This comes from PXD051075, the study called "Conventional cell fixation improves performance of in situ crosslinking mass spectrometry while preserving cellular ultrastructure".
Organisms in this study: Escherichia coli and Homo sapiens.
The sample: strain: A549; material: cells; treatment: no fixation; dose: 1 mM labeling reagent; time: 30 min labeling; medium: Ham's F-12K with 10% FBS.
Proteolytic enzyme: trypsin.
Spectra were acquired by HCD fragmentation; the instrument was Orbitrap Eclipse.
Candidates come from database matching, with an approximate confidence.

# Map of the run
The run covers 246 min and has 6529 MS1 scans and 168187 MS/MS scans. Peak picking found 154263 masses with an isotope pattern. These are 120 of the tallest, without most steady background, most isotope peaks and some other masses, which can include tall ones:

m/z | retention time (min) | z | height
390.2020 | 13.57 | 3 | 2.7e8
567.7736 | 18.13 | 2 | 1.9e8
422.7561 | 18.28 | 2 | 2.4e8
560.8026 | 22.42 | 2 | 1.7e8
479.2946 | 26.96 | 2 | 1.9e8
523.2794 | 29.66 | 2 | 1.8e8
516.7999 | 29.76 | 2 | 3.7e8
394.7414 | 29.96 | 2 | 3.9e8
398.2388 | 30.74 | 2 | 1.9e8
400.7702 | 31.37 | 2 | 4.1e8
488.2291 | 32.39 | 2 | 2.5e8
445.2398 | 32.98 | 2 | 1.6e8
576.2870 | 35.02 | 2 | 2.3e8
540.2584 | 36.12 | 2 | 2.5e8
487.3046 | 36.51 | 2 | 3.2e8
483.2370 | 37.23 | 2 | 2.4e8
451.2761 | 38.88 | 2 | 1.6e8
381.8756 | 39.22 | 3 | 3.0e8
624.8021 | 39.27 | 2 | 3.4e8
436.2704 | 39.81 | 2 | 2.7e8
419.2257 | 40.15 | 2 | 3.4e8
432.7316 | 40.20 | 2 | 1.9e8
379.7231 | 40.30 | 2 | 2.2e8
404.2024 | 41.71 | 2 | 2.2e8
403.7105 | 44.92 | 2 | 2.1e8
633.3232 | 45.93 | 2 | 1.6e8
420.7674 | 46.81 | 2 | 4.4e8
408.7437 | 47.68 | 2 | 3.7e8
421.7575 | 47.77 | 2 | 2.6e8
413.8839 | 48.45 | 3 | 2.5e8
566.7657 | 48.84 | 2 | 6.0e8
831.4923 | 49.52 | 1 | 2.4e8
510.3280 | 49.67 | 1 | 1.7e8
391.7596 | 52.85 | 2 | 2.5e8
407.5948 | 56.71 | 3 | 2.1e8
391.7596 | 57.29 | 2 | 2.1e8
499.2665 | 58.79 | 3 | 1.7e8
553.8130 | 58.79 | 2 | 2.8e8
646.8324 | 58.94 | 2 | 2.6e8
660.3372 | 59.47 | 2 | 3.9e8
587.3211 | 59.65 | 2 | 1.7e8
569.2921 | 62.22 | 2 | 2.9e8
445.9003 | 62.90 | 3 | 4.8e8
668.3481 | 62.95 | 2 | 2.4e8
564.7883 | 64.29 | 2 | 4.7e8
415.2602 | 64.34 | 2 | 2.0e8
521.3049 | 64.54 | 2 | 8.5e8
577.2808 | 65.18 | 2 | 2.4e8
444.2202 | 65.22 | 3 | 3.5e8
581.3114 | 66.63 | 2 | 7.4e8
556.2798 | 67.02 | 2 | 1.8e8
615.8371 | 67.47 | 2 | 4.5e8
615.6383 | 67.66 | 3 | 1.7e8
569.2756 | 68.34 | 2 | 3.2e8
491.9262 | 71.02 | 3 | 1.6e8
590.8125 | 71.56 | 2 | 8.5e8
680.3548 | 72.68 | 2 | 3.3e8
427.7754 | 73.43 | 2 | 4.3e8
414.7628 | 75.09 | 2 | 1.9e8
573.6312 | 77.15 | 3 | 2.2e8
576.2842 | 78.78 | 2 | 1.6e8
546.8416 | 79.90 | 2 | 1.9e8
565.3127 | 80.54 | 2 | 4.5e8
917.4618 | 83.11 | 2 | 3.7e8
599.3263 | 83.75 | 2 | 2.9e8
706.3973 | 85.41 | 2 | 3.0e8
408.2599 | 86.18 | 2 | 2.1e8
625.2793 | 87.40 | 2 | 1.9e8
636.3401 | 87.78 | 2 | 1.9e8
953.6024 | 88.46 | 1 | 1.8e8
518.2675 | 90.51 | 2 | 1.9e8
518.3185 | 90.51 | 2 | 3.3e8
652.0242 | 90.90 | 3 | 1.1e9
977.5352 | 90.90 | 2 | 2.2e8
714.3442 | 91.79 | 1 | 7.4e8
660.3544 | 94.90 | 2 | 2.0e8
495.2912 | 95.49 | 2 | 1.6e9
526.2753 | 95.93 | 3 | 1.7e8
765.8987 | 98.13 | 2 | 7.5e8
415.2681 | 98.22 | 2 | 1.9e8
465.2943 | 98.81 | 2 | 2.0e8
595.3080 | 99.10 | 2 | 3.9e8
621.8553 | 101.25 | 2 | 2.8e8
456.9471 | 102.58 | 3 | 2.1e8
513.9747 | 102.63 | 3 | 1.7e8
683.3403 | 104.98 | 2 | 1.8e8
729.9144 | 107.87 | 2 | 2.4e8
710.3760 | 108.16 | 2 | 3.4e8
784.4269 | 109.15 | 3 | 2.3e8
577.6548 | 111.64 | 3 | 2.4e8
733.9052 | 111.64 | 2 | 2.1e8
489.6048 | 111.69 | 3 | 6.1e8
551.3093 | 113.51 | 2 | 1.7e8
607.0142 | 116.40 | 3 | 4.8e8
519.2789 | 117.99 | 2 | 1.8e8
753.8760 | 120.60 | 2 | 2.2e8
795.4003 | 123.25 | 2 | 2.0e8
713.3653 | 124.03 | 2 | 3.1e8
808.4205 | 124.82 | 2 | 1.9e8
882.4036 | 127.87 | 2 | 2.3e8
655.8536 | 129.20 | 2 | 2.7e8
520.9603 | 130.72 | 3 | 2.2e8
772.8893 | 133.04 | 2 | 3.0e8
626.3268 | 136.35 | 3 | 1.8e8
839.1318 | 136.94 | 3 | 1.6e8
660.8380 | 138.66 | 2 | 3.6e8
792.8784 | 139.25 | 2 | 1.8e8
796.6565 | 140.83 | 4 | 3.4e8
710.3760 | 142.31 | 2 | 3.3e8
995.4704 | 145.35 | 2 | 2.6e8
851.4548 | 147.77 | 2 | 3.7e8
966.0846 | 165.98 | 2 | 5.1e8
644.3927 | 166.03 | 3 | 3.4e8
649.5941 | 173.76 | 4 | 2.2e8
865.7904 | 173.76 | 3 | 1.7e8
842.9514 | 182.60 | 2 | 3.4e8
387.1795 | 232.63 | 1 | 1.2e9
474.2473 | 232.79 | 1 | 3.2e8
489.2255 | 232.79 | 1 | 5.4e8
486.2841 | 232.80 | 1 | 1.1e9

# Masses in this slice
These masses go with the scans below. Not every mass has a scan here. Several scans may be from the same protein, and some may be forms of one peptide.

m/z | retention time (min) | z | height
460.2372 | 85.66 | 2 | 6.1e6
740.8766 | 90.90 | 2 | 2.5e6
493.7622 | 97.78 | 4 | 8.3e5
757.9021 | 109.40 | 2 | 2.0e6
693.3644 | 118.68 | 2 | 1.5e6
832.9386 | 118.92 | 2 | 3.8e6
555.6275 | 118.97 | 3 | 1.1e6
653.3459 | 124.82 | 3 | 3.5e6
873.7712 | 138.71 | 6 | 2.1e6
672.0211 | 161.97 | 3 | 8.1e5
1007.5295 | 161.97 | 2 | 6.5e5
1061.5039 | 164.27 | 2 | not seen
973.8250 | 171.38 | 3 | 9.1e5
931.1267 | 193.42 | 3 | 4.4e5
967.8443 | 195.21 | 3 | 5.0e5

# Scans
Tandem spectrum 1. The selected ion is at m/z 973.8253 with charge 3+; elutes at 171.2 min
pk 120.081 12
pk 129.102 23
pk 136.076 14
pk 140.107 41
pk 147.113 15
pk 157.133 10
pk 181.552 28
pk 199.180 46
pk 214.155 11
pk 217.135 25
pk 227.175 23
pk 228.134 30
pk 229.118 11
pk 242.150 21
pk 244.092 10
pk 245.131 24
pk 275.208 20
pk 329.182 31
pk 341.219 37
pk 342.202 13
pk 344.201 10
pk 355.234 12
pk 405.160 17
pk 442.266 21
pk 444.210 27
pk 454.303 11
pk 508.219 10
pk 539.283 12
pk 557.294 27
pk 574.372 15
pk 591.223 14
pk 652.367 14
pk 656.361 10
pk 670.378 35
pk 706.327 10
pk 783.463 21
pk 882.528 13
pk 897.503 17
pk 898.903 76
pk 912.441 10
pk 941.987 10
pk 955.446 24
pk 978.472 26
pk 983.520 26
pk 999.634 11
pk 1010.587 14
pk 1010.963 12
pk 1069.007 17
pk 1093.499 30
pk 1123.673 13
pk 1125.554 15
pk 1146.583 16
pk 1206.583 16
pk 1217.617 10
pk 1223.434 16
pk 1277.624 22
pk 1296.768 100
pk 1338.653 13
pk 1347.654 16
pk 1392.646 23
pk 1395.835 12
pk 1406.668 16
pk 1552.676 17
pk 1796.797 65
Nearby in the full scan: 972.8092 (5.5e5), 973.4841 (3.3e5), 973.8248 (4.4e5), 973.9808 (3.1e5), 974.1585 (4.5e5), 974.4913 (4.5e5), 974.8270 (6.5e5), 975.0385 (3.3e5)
What each peak is: 147.113: y(1); 275.208: y(2); 574.372: y(4); 978.472: y(7); 1093.499: y(8); 1206.583: y(9); 1392.646: y(11); 1552.676: y(12); 1796.797: y(14); 898.903: y(14)^2; 955.446: y(15)^2; 1069.007: y(17)^2; 1125.554: y(18)^2; 1217.617: y(19)^2; 227.175: b(2); 342.202: b(3); 670.378: b(6); 783.463: b(7); 882.528: b(8); 1010.587: b(9); 1123.673: b(10); 129.102: y(1)-H2O; 1010.963: y(16)-NH3^2; 652.367: b(6)-H2O; 199.180: a(2); 214.155: internal GK[+56.0262]-CO; 217.135: internal PF-CO; 228.134: internal VQ; 229.118: internal LD; 242.150: internal GK[+56.0262]; 245.131: internal PF; 329.182: internal SGK[+56.0262]; 341.219: internal IVQ; 355.234: internal GK[+56.0262]I; 405.160: internal PFC[+57.0215]; 442.266: internal SGK[+56.0262]I; 444.210: internal DSGK[+56.0262]; 454.303: internal GK[+56.0262]IV; 591.223: internal PFC[+57.0215]GE; 120.081: F immonium
Best candidate: ILDSGK[+56.0262]IVQIPFC[+57.0215]GEIDC[+57.0215]EDWIKK - high

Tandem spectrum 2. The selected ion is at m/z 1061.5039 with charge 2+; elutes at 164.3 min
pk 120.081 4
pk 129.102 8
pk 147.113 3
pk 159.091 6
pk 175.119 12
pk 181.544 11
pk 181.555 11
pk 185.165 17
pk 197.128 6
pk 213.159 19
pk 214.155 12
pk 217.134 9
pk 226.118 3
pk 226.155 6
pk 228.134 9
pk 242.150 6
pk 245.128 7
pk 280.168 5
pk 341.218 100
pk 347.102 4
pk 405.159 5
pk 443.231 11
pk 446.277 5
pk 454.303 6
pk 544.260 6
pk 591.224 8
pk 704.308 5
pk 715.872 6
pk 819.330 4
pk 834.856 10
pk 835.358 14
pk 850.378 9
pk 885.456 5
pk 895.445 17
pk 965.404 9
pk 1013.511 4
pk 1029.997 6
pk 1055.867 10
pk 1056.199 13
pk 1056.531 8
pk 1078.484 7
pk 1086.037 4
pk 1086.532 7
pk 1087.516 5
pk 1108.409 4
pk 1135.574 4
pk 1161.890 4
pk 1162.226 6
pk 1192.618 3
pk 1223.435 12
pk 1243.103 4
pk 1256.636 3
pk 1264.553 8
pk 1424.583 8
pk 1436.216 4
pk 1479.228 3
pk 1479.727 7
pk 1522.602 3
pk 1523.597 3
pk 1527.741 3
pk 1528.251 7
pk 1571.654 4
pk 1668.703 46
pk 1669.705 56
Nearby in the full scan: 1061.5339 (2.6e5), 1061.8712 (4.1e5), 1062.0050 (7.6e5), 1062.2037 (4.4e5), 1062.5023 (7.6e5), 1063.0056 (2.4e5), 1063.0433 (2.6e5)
What each peak is: 147.113: y(1); 446.277: y(3); 850.378: y(6); 965.404: y(7); 1078.484: y(8); 1264.553: y(10); 1424.583: y(11); 1571.654: y(12); 1668.703: y(13); 834.856: y(13)^2; 213.159: b(2); 341.218: b(3); 454.303: b(4); 129.102: y(1)-H2O; 185.165: a(2); 214.155: internal QI-CO; 217.134: internal PF-CO; 228.134: internal VQ; 242.150: internal QI; 245.128: internal PF; 347.102: internal C[+57.0215]GE; 405.159: internal PFC[+57.0215]; 591.224: internal PFC[+57.0215]GE; 704.308: internal PFC[+57.0215]GEI; 120.081: F immonium; 159.091: W immonium; 835.358: y(13)^2 13C; 1669.705: y(13) 13C
Best candidate: IVQIPFC[+57.0215]GEIDC[+57.0215]EDWIK - very high

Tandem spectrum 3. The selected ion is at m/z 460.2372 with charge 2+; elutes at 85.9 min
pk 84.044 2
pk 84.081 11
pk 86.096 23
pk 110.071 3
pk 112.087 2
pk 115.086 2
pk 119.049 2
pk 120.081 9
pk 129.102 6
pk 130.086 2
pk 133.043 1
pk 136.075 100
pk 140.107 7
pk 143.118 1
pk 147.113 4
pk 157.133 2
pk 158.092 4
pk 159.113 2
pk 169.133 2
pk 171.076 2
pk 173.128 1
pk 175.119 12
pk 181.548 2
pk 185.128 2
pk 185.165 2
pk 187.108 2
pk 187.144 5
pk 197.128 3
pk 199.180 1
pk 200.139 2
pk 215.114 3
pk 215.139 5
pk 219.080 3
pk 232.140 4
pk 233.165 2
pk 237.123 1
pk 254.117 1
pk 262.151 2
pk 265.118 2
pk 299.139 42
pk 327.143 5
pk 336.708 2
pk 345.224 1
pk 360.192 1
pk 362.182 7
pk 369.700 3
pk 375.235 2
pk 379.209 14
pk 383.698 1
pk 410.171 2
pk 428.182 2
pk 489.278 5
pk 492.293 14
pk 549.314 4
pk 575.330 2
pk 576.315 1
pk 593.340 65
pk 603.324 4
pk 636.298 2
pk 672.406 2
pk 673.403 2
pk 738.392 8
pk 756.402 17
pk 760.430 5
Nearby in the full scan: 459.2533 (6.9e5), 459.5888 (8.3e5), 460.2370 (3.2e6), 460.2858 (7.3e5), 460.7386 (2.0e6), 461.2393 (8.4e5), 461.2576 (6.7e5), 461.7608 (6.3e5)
What each peak is: 175.119: y(1); 232.140: y(2); 379.209: y(3); 492.293: y(4); 593.340: y(5); 756.402: y(6); 428.182: b(3); 158.092: y(1)-NH3; 215.114: y(2)-NH3; 362.182: y(3)-NH3; 575.330: y(5)-H2O; 576.315: y(5)-NH3; 738.392: y(6)-H2O; 369.700: y(6)-H2O^2; 410.171: b(3)-H2O; 299.139: a(2); 187.144: internal TL-CO; 197.128: internal TL-H2O; 215.139: internal TL; 237.123: internal YT-CO; 265.118: internal YT; 86.096: L/I immonium; 112.087: R-NH3 immonium; 120.081: F immonium; 136.075: Y immonium
Best candidate: YYTLFGR - very high

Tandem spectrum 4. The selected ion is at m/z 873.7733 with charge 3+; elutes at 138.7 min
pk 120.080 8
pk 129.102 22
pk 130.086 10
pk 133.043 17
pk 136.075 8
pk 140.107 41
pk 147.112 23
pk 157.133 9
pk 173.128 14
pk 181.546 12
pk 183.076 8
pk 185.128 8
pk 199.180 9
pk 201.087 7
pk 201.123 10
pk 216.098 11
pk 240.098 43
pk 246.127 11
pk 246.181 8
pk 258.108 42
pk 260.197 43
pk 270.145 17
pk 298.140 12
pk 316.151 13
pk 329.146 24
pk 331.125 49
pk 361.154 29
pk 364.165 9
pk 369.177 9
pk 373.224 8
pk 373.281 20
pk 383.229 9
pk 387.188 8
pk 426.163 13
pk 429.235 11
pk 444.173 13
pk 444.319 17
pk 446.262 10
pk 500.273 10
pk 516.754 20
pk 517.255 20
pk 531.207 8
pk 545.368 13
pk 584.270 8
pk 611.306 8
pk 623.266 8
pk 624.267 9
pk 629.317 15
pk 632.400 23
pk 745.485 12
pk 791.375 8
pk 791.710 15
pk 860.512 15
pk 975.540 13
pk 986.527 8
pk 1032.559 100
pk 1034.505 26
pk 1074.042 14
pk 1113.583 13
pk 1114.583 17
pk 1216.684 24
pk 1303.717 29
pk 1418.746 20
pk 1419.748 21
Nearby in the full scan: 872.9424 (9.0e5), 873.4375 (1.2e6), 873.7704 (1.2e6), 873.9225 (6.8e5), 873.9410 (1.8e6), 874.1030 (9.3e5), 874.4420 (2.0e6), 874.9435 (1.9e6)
What each peak is: 147.112: y(1); 364.165: y(3); 623.266: y(5); 516.754: y(9)^2; 201.123: b(2); 361.154: b(3); 129.102: y(1)-H2O; 130.086: y(1)-NH3; 173.128: a(2); 120.080: F immonium; 133.043: C(cam) immonium; 517.255: y(9)^2 13C; 624.267: y(5) 13C
Best candidate: SLC[+57.0215]IPFKPLC[+57.0215]ELQPGAK[+56.0262]C[+57.0215]VC[+57.0215]GK via the M+1 peak - very low

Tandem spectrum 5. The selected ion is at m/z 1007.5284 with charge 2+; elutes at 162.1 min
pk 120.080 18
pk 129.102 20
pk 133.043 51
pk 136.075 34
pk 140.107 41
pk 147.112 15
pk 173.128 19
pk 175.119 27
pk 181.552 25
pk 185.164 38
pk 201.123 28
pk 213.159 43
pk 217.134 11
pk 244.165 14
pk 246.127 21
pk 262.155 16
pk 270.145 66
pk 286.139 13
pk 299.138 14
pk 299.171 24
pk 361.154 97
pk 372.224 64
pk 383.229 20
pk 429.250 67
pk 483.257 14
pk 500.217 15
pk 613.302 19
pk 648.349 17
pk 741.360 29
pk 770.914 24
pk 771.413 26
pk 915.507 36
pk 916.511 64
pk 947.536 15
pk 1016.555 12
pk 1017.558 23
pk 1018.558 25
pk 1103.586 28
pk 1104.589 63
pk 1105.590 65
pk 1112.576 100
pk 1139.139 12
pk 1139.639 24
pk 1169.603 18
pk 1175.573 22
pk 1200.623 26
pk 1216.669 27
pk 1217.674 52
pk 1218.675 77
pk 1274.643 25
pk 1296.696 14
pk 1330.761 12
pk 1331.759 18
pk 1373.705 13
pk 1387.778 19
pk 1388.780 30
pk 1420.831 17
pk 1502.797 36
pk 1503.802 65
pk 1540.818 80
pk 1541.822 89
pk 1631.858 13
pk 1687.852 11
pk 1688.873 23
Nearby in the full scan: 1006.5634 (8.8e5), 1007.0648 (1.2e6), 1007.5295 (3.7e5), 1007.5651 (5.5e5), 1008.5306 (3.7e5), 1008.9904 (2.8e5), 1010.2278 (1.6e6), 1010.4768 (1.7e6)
What each peak is: 147.112: y(1); 372.224: y(4); 1112.576: y(10); 1296.696: y(11); 1540.818: y(13); 770.914: y(13)^2; 201.123: b(2); 361.154: b(3); 129.102: y(1)-H2O; 483.257: y(5)-NH3; 173.128: a(2); 429.250: internal PFK[+56.0262]; 500.217: internal PLC[+57.0215]E; 613.302: internal PLC[+57.0215]EL; 741.360: internal PLC[+57.0215]ELQ; 120.080: F immonium; 133.043: C(cam) immonium; 771.413: y(13)^2 13C; 1541.822: y(13) 13C
Best candidate: SLC[+57.0215]IPFK[+56.0262]PLC[+57.0215]ELQPGAK - low

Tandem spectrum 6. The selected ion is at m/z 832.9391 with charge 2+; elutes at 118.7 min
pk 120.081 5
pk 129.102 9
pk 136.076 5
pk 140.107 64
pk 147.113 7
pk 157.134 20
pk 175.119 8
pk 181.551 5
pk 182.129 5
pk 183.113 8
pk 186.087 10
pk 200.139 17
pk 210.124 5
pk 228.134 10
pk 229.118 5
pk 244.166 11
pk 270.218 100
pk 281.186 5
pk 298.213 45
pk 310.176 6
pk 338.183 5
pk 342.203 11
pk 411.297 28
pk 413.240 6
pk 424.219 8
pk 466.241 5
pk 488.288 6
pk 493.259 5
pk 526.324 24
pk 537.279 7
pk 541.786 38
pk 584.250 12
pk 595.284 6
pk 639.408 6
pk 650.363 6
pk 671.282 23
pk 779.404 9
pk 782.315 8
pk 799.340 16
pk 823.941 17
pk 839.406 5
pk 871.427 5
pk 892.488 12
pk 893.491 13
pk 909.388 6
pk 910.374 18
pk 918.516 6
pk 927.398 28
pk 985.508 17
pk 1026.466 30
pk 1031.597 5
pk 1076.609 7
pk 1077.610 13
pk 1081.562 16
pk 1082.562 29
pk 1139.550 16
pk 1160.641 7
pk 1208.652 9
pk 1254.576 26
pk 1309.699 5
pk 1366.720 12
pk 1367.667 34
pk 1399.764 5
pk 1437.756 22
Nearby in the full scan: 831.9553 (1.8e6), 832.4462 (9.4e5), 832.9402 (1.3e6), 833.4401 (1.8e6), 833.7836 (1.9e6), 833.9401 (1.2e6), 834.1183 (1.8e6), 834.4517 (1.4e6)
What each peak is: 147.113: y(1); 310.176: y(2); 424.219: y(3); 584.250: y(4); 671.282: y(5); 799.340: y(6); 927.398: y(7); 1026.466: y(8); 1139.550: y(9); 1254.576: y(10); 1367.667: y(11); 298.213: b(2); 411.297: b(3); 526.324: b(4); 639.408: b(5); 129.102: y(1)-H2O; 782.315: y(6)-NH3; 909.388: y(7)-H2O; 910.374: y(7)-NH3; 281.186: b(2)-NH3; 157.134: a(1); 270.218: a(2); 200.139: internal VQ-CO; 228.134: internal VQ; 229.118: internal LD; 342.203: internal LLD; 136.076: Y immonium
Best candidate: K[+56.0262]LLDLVQQSC[+57.0215]NYK - high

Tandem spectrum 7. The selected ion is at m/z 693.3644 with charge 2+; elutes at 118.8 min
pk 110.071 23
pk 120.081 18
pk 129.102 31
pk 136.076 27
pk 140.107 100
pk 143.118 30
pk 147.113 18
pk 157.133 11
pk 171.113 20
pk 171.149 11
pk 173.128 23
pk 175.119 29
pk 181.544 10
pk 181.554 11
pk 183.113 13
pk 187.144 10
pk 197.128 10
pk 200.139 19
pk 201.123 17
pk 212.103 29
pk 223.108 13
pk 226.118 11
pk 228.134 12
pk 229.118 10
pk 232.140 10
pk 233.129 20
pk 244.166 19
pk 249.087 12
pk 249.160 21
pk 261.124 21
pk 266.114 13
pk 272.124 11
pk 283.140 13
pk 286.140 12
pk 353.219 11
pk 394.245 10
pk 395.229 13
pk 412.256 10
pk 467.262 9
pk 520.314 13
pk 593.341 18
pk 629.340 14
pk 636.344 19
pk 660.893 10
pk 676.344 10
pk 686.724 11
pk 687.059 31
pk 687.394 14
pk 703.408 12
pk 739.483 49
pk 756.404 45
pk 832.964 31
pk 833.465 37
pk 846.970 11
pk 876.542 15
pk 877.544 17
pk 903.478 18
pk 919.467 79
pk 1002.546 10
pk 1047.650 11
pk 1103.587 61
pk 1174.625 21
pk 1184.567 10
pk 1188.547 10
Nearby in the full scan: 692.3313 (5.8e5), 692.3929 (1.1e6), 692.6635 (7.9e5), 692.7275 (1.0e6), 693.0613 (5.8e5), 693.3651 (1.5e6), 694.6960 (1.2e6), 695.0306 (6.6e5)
Relative to scan 3, the neutral mass is about 466.25 Da heavier. Shared peaks include that scan's y(1), y(2), y(5) and y(6).
What each peak is: 175.119: y(1); 232.140: y(2); 593.341: y(5); 756.404: y(6); 919.467: y(7); 1103.587: y(8); 1174.625: y(9); 636.344: y(10)^2; 212.103: b(2); 283.140: b(3); 467.262: b(4); 266.114: b(3)-NH3; 353.219: internal PAK[+56.0262]; 120.081: F immonium; 136.076: Y immonium
Best candidate: NPAK[+56.0262]YYTLFGR - high

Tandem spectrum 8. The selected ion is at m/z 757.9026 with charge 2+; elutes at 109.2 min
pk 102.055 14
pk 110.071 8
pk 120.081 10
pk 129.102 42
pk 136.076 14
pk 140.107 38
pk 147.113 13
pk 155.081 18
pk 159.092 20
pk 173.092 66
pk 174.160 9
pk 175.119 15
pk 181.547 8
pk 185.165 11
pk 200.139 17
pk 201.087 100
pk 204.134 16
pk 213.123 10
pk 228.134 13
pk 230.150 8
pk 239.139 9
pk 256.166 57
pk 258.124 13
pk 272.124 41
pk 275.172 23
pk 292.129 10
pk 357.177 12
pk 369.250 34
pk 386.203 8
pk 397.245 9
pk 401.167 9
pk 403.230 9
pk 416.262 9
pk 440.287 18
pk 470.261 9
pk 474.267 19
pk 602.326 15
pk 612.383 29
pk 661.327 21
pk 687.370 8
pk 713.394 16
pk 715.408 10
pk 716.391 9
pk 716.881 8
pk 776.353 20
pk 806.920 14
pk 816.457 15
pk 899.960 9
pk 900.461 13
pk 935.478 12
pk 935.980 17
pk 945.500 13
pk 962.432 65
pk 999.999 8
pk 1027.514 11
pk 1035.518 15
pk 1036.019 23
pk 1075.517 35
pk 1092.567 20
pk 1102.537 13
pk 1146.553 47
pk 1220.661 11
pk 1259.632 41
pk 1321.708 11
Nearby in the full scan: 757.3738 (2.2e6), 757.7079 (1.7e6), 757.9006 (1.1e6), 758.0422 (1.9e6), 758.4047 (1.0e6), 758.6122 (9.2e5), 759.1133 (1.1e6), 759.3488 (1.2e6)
What each peak is: 175.119: y(1); 661.327: y(6); 776.353: y(7); 962.432: y(8); 1075.517: y(9); 1146.553: y(10); 1259.632: y(11); 256.166: b(2); 369.250: b(3); 440.287: b(4); 239.139: b(2)-NH3; 102.055: E immonium; 159.092: W immonium
Best candidate: AK[+56.0262]LAIWDTAGQER - high

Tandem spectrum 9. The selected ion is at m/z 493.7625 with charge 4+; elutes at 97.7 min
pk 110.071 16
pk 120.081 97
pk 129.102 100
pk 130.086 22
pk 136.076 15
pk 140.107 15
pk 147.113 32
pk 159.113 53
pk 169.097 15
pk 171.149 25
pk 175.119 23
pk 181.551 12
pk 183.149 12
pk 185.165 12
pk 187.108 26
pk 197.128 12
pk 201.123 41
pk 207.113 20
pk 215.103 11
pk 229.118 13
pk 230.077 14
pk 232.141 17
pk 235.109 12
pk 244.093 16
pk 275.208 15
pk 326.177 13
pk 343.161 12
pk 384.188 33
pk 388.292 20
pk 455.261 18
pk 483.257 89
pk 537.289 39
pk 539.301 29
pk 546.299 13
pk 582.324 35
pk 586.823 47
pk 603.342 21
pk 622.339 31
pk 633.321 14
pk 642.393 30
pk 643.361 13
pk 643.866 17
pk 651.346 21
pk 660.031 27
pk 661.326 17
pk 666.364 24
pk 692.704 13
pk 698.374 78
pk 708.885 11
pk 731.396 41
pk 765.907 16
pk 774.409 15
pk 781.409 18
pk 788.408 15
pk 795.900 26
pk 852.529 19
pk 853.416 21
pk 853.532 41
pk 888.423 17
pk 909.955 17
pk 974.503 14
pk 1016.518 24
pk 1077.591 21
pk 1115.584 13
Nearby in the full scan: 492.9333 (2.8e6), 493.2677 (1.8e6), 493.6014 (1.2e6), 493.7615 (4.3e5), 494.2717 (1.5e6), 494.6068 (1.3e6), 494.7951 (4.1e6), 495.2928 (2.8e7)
What each peak is: 175.119: y(1); 546.299: y(4); 661.326: y(5); 774.409: y(6); 537.289: y(9)^2; 586.823: y(10)^2; 643.361: y(11)^2; 708.885: y(12)^2; 765.907: y(13)^2; 230.077: b(2); 343.161: b(3); 643.866: y(11)^2 13C
Best candidate: NDIVNMLVGNKIDKENR - high

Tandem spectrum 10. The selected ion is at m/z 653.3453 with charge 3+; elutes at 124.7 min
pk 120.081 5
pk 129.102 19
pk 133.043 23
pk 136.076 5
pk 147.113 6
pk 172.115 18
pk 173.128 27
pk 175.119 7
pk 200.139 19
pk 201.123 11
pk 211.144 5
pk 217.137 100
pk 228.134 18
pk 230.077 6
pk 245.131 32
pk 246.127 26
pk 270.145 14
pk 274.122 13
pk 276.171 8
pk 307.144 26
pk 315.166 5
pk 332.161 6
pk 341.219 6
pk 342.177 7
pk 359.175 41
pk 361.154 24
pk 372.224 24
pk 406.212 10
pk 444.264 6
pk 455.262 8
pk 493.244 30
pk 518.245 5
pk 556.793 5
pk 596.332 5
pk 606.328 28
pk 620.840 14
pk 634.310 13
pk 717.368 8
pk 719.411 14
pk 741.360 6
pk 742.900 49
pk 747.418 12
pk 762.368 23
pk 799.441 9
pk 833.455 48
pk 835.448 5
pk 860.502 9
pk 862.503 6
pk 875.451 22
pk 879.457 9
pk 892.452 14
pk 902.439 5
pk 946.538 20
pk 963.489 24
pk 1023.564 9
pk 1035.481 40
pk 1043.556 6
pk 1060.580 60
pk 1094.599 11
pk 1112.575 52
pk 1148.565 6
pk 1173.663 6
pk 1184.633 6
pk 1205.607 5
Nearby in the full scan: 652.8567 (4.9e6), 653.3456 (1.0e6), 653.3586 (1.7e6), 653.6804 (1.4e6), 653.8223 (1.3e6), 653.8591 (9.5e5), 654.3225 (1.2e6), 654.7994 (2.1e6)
What each peak is: 147.113: y(1); 372.224: y(4); 902.439: y(8); 1112.575: y(10); 556.793: y(10)^2; 620.840: y(11)^2; 742.900: y(13)^2; 799.441: y(14)^2; 879.457: y(15)^2; 201.123: b(2); 361.154: b(3); 129.102: y(1)-H2O; 200.139: y(2)-H2O; 173.128: a(2); 518.245: internal C[+57.0215]IPF; 741.360: internal PLC[+57.0215]ELQ; 120.081: F immonium; 133.043: C(cam) immonium
Best candidate: SLC[+57.0215]IPFKPLC[+57.0215]ELQPGAK - very high
Likely interfering peptide: MININILSVC[+57.0215]K/2 at m/z 652.86, with 245.131: b(2); 307.144: y(2); 359.175: b(3); 406.212: y(3); 493.244: y(4); 606.328: y(5); 719.411: y(6); 833.455: y(7); 946.538: y(8); 1060.580: y(9); 1173.663: y(10)

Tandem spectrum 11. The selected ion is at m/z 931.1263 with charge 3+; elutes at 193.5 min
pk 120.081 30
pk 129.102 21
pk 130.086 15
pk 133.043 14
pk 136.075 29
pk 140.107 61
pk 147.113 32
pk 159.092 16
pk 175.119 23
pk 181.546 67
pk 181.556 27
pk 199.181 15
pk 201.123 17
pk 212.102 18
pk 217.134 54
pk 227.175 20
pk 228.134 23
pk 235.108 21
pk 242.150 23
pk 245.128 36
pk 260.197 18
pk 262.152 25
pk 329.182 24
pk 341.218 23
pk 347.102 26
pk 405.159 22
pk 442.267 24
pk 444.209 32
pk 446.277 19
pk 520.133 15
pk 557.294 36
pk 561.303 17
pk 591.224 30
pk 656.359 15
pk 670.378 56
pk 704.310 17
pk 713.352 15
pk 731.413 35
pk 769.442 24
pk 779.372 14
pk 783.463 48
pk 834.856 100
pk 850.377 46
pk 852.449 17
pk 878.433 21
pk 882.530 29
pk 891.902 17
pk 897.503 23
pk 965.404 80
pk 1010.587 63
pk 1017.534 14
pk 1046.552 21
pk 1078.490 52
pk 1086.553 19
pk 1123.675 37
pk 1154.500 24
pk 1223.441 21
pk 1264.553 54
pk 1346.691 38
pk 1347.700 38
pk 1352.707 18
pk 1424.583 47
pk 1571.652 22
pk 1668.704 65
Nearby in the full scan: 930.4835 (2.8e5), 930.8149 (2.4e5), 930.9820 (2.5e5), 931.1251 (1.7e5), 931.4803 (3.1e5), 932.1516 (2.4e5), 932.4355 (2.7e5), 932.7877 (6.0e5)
Compared with scan 1, this peptide measures about 128.10 Da lighter. Recurring here: that scan's b(2), b(6), b(7), b(8), b(9), b(10) and y(1). Shifted by that mass: that scan's y(4) to 446.277 (y(3) here), y(7) to 850.377 (y(6) here), y(8) to 965.404 (y(7) here), y(9) to 1078.490 (y(8) here), y(11) to 1264.553 (y(10) here).
What each peak is: 147.113: y(1); 260.197: y(2); 446.277: y(3); 561.303: y(4); 850.377: y(6); 965.404: y(7); 1078.490: y(8); 1264.553: y(10); 1424.583: y(11); 1571.652: y(12); 1668.704: y(13); 834.856: y(13)^2; 227.175: b(2); 670.378: b(6); 783.463: b(7); 882.530: b(8); 1010.587: b(9); 1123.675: b(10); 129.102: y(1)-H2O; 130.086: y(1)-NH3; 199.181: a(2); 217.134: internal PF-CO; 228.134: internal VQ; 242.150: internal GK[+56.0262]; 245.128: internal PF; 329.182: internal SGK[+56.0262]; 341.218: internal IVQ; 347.102: internal C[+57.0215]GE; 405.159: internal PFC[+57.0215]; 442.267: internal SGK[+56.0262]I; 444.209: internal DSGK[+56.0262]; 520.133: internal DC[+57.0215]ED; 591.224: internal PFC[+57.0215]GE; 704.310: internal PFC[+57.0215]GEI; 120.081: F immonium; 133.043: C(cam) immonium; 159.092: W immonium
Best candidate: ILDSGK[+56.0262]IVQIPFC[+57.0215]GEIDC[+57.0215]EDWIK - high

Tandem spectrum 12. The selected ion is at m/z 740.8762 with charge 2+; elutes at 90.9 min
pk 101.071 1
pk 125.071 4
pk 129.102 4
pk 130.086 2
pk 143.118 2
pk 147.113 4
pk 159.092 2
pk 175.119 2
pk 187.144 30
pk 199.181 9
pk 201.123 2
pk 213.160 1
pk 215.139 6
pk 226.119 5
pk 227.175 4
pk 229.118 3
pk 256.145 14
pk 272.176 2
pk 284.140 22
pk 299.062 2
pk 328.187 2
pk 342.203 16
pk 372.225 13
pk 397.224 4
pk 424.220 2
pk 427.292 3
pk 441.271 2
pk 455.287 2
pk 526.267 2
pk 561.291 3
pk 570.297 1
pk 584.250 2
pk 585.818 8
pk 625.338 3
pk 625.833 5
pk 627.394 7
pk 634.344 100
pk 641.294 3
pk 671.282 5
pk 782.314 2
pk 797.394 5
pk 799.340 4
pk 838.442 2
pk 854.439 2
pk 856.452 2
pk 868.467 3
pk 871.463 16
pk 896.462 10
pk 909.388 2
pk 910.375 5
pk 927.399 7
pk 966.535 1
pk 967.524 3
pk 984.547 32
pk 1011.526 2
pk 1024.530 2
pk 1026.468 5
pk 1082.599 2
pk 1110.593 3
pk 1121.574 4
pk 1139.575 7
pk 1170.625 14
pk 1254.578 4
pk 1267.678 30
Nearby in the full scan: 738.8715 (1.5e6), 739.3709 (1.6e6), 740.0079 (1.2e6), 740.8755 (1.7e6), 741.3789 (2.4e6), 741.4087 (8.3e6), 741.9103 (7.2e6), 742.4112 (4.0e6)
Compared with scan 6, the neutral mass is about 184.13 Da lighter. Shared peaks include scan 6's y(1), y(3), y(4), y(5), y(6), y(7), y(8) and y(10). Moved by the same mass: scan 6's b(3) to 227.175 (b(2) here), b(4) to 342.203 (b(3) here), b(5) to 455.287 (b(4) here).
What each peak is: 147.113: y(1); 424.220: y(3); 584.250: y(4); 671.282: y(5); 799.340: y(6); 927.399: y(7); 1026.468: y(8); 1254.578: y(10); 227.175: b(2); 342.203: b(3); 455.287: b(4); 129.102: y(1)-H2O; 130.086: y(1)-NH3; 782.314: y(6)-NH3; 909.388: y(7)-H2O; 910.375: y(7)-NH3; 199.181: a(2); 427.292: a(4); 101.071: Q immonium
Best candidate: LLDLVQQSC[+57.0215]NYK - very high
Likely interfering peptide: TIPWLEDRVPQK/2 at m/z 741.41, with 215.139: b(2); 372.225: y(3); 627.394: y(5); 871.463: y(7); 984.547: y(8); 1011.526: b(8); 1110.593: b(9); 1170.625: y(9); 1267.678: y(10)

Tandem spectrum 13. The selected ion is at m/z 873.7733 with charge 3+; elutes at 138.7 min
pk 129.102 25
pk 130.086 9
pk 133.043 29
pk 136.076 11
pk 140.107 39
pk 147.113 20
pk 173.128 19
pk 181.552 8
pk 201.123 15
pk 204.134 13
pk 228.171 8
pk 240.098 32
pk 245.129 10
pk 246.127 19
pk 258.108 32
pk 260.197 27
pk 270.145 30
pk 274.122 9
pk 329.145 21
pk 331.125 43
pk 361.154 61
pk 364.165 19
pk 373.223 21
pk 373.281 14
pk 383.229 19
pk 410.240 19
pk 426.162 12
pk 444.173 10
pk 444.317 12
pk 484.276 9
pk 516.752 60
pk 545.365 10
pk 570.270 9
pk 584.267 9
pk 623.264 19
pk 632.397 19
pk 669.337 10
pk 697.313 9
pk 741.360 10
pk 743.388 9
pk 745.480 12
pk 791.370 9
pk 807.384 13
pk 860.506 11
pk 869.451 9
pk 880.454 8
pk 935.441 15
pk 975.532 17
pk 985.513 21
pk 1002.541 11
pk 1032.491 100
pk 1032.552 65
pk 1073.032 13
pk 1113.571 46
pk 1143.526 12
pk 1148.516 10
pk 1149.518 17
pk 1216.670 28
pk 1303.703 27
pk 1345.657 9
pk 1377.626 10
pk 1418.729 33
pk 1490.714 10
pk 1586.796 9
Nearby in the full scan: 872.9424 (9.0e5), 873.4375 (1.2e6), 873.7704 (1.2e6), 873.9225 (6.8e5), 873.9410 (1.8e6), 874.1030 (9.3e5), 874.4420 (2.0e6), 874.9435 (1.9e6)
What each peak is: 147.113: y(1); 204.134: y(2); 364.165: y(3); 623.264: y(5); 807.384: y(6); 935.441: y(8); 1032.491: y(9); 516.752: y(9)^2; 1073.032: y(18)^2; 201.123: b(2); 361.154: b(3); 1345.657: b(11); 1586.796: b(13); 129.102: y(1)-H2O; 130.086: y(1)-NH3; 1143.526: y(10)-NH3; 173.128: a(2); 373.223: internal PFK; 410.240: internal PGAK[+56.0262]; 570.270: internal PGAK[+56.0262]C[+57.0215]; 669.337: internal PGAK[+56.0262]C[+57.0215]V; 741.360: internal PLC[+57.0215]ELQ; 743.388: internal PFKPLC[+57.0215]; 133.043: C(cam) immonium
Best candidate: SLC[+57.0215]IPFKPLC[+57.0215]ELQPGAK[+56.0262]C[+57.0215]VC[+57.0215]GK via the M+1 peak - high

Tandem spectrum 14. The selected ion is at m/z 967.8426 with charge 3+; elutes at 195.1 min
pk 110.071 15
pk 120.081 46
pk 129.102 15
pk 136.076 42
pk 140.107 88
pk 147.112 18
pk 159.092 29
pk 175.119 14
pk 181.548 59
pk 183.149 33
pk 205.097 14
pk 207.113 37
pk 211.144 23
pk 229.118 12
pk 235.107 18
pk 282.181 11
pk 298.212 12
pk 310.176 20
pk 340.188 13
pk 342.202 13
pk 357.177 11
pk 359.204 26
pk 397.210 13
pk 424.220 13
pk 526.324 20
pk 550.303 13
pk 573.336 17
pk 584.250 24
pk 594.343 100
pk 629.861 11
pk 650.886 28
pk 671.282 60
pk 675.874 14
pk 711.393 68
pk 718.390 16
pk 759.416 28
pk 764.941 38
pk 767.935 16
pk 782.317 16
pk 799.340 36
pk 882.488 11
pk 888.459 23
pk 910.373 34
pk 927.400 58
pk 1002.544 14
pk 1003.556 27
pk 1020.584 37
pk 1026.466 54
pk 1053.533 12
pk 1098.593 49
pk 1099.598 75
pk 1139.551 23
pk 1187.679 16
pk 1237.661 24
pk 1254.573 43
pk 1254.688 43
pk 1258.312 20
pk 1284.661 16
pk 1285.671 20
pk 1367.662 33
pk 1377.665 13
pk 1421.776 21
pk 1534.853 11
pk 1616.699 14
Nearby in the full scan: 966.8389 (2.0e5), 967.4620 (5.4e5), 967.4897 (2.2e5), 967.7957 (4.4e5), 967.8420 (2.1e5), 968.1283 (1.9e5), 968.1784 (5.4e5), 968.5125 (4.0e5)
Compared with scan 6, the neutral mass is about 1236.64 Da heavier. The peaks in common include that scan's y(4), y(5), y(6), y(7), y(8), y(9), y(10) and y(11). Shifted by that mass: that scan's b(2) to 1534.853 (b(13) here).
What each peak is: 147.112: y(1); 310.176: y(2); 424.220: y(3); 584.250: y(4); 671.282: y(5); 799.340: y(6); 927.400: y(7); 1026.466: y(8); 1139.551: y(9); 1254.573: y(10); 1367.662: y(11); 235.107: b(2); 1053.533: b(10); 1237.661: b(11); 1421.776: b(12); 711.393: b(12)^2; 1534.853: b(13); 767.935: b(13)^2; 129.102: y(1)-H2O; 782.317: y(6)-NH3; 910.373: y(7)-NH3; 759.416: b(13)-NH3^2; 207.113: a(2); 183.149: internal PL-CO; 211.144: internal PL; 229.118: internal LD; 282.181: internal PLA; 298.212: internal K[+56.0262]L; 342.202: internal LLD; 397.210: internal PLAD; 526.324: internal K[+56.0262]LLD; 110.071: H immonium; 136.076: Y immonium
Best candidate: AYPLADAHLTK[+56.0262]K[+56.0262]LLDLVQQSC[+57.0215]NYK - high

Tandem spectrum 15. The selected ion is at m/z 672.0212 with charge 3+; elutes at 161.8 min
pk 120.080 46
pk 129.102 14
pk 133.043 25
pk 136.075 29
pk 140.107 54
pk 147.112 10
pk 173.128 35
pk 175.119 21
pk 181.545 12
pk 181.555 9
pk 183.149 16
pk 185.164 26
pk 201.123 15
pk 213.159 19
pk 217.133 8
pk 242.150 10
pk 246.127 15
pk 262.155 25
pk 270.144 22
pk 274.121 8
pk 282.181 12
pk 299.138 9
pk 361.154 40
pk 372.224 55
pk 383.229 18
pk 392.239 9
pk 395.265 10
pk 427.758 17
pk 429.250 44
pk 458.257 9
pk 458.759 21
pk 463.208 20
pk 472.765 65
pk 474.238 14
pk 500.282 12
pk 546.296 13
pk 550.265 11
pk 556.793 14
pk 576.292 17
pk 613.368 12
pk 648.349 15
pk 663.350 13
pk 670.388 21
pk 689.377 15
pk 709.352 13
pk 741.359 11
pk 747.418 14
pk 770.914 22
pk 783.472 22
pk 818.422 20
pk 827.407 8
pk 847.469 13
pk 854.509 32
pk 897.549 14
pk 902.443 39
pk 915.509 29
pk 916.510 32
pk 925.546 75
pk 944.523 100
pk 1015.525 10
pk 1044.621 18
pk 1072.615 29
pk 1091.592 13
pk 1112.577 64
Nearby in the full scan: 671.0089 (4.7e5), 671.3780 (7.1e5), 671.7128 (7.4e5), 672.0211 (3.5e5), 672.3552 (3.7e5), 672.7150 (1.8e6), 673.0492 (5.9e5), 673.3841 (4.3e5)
Compared with scan 10, the neutral mass is about 56.03 Da heavier. Recurring here: scan 10's b(2), b(3), y(1), y(4), y(8), y(10) and y(10)^2. Shifted by that mass, divided by the ion's charge: that scan's y(13)^2 to 770.914.
What each peak is: 147.112: y(1); 372.224: y(4); 500.282: y(5); 613.368: y(6); 902.443: y(8); 1015.525: y(9); 1112.577: y(10); 556.793: y(10)^2; 770.914: y(13)^2; 201.123: b(2); 361.154: b(3); 474.238: b(4); 129.102: y(1)-H2O; 173.128: a(2); 395.265: internal K[+56.0262]PL; 429.250: internal PFK[+56.0262]; 741.359: internal PLC[+57.0215]ELQ; 120.080: F immonium; 133.043: C(cam) immonium
Best candidate: SLC[+57.0215]IPFK[+56.0262]PLC[+57.0215]ELQPGAK - high

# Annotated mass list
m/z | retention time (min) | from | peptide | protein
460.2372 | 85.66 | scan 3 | YYTLFGR | EPRS1
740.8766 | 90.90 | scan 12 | LLDLVQQSC[+57.0215]NYK | SNU13
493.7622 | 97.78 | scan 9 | NDIVNMLVGNKIDKENR | RAB18
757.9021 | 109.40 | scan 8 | AK[+56.0262]LAIWDTAGQER | RAB18
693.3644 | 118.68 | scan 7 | NPAK[+56.0262]YYTLFGR | EPRS1
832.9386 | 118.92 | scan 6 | K[+56.0262]LLDLVQQSC[+57.0215]NYK | SNU13
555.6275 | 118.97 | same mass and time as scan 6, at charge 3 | K[+56.0262]LLDLVQQSC[+57.0215]NYK | SNU13
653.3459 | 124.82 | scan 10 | SLC[+57.0215]IPFKPLC[+57.0215]ELQPGAK | EPRS1
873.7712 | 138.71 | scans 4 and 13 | SLC[+57.0215]IPFKPLC[+57.0215]ELQPGAK[+56.0262]C[+57.0215]VC[+57.0215]GK via the M+1 peak | EPRS1
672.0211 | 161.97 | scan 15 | SLC[+57.0215]IPFK[+56.0262]PLC[+57.0215]ELQPGAK | EPRS1
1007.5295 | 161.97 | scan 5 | SLC[+57.0215]IPFK[+56.0262]PLC[+57.0215]ELQPGAK (only a guess) | EPRS1, if the peptide is right
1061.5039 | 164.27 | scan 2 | IVQIPFC[+57.0215]GEIDC[+57.0215]EDWIK | EPRS1
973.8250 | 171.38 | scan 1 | ILDSGK[+56.0262]IVQIPFC[+57.0215]GEIDC[+57.0215]EDWIKK | EPRS1
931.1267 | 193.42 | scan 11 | ILDSGK[+56.0262]IVQIPFC[+57.0215]GEIDC[+57.0215]EDWIK | EPRS1
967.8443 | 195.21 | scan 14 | AYPLADAHLTK[+56.0262]K[+56.0262]LLDLVQQSC[+57.0215]NYK | SNU13

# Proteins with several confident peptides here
- Scans 1, 2, 3, 7, 10, 11, 13 and 15: 7 peptides of Bifunctional glutamate/proline--tRNA ligase (EPRS1, P07814). These scans cover residues 1436-1459 and 1478-1510 of its 1512 residues. Scans 4 and 5 may belong here too.
- Scans 6, 12 and 14: 3 peptides of NHP2-like protein 1 (SNU13, P55769). These scans cover residues 10-33 of its 128 residues.
- Scans 8 and 9: 2 peptides of Ras-related protein Rab-18 (RAB18, Q9NP72). These scans cover residues 57-69 and 113-129 of its 206 residues.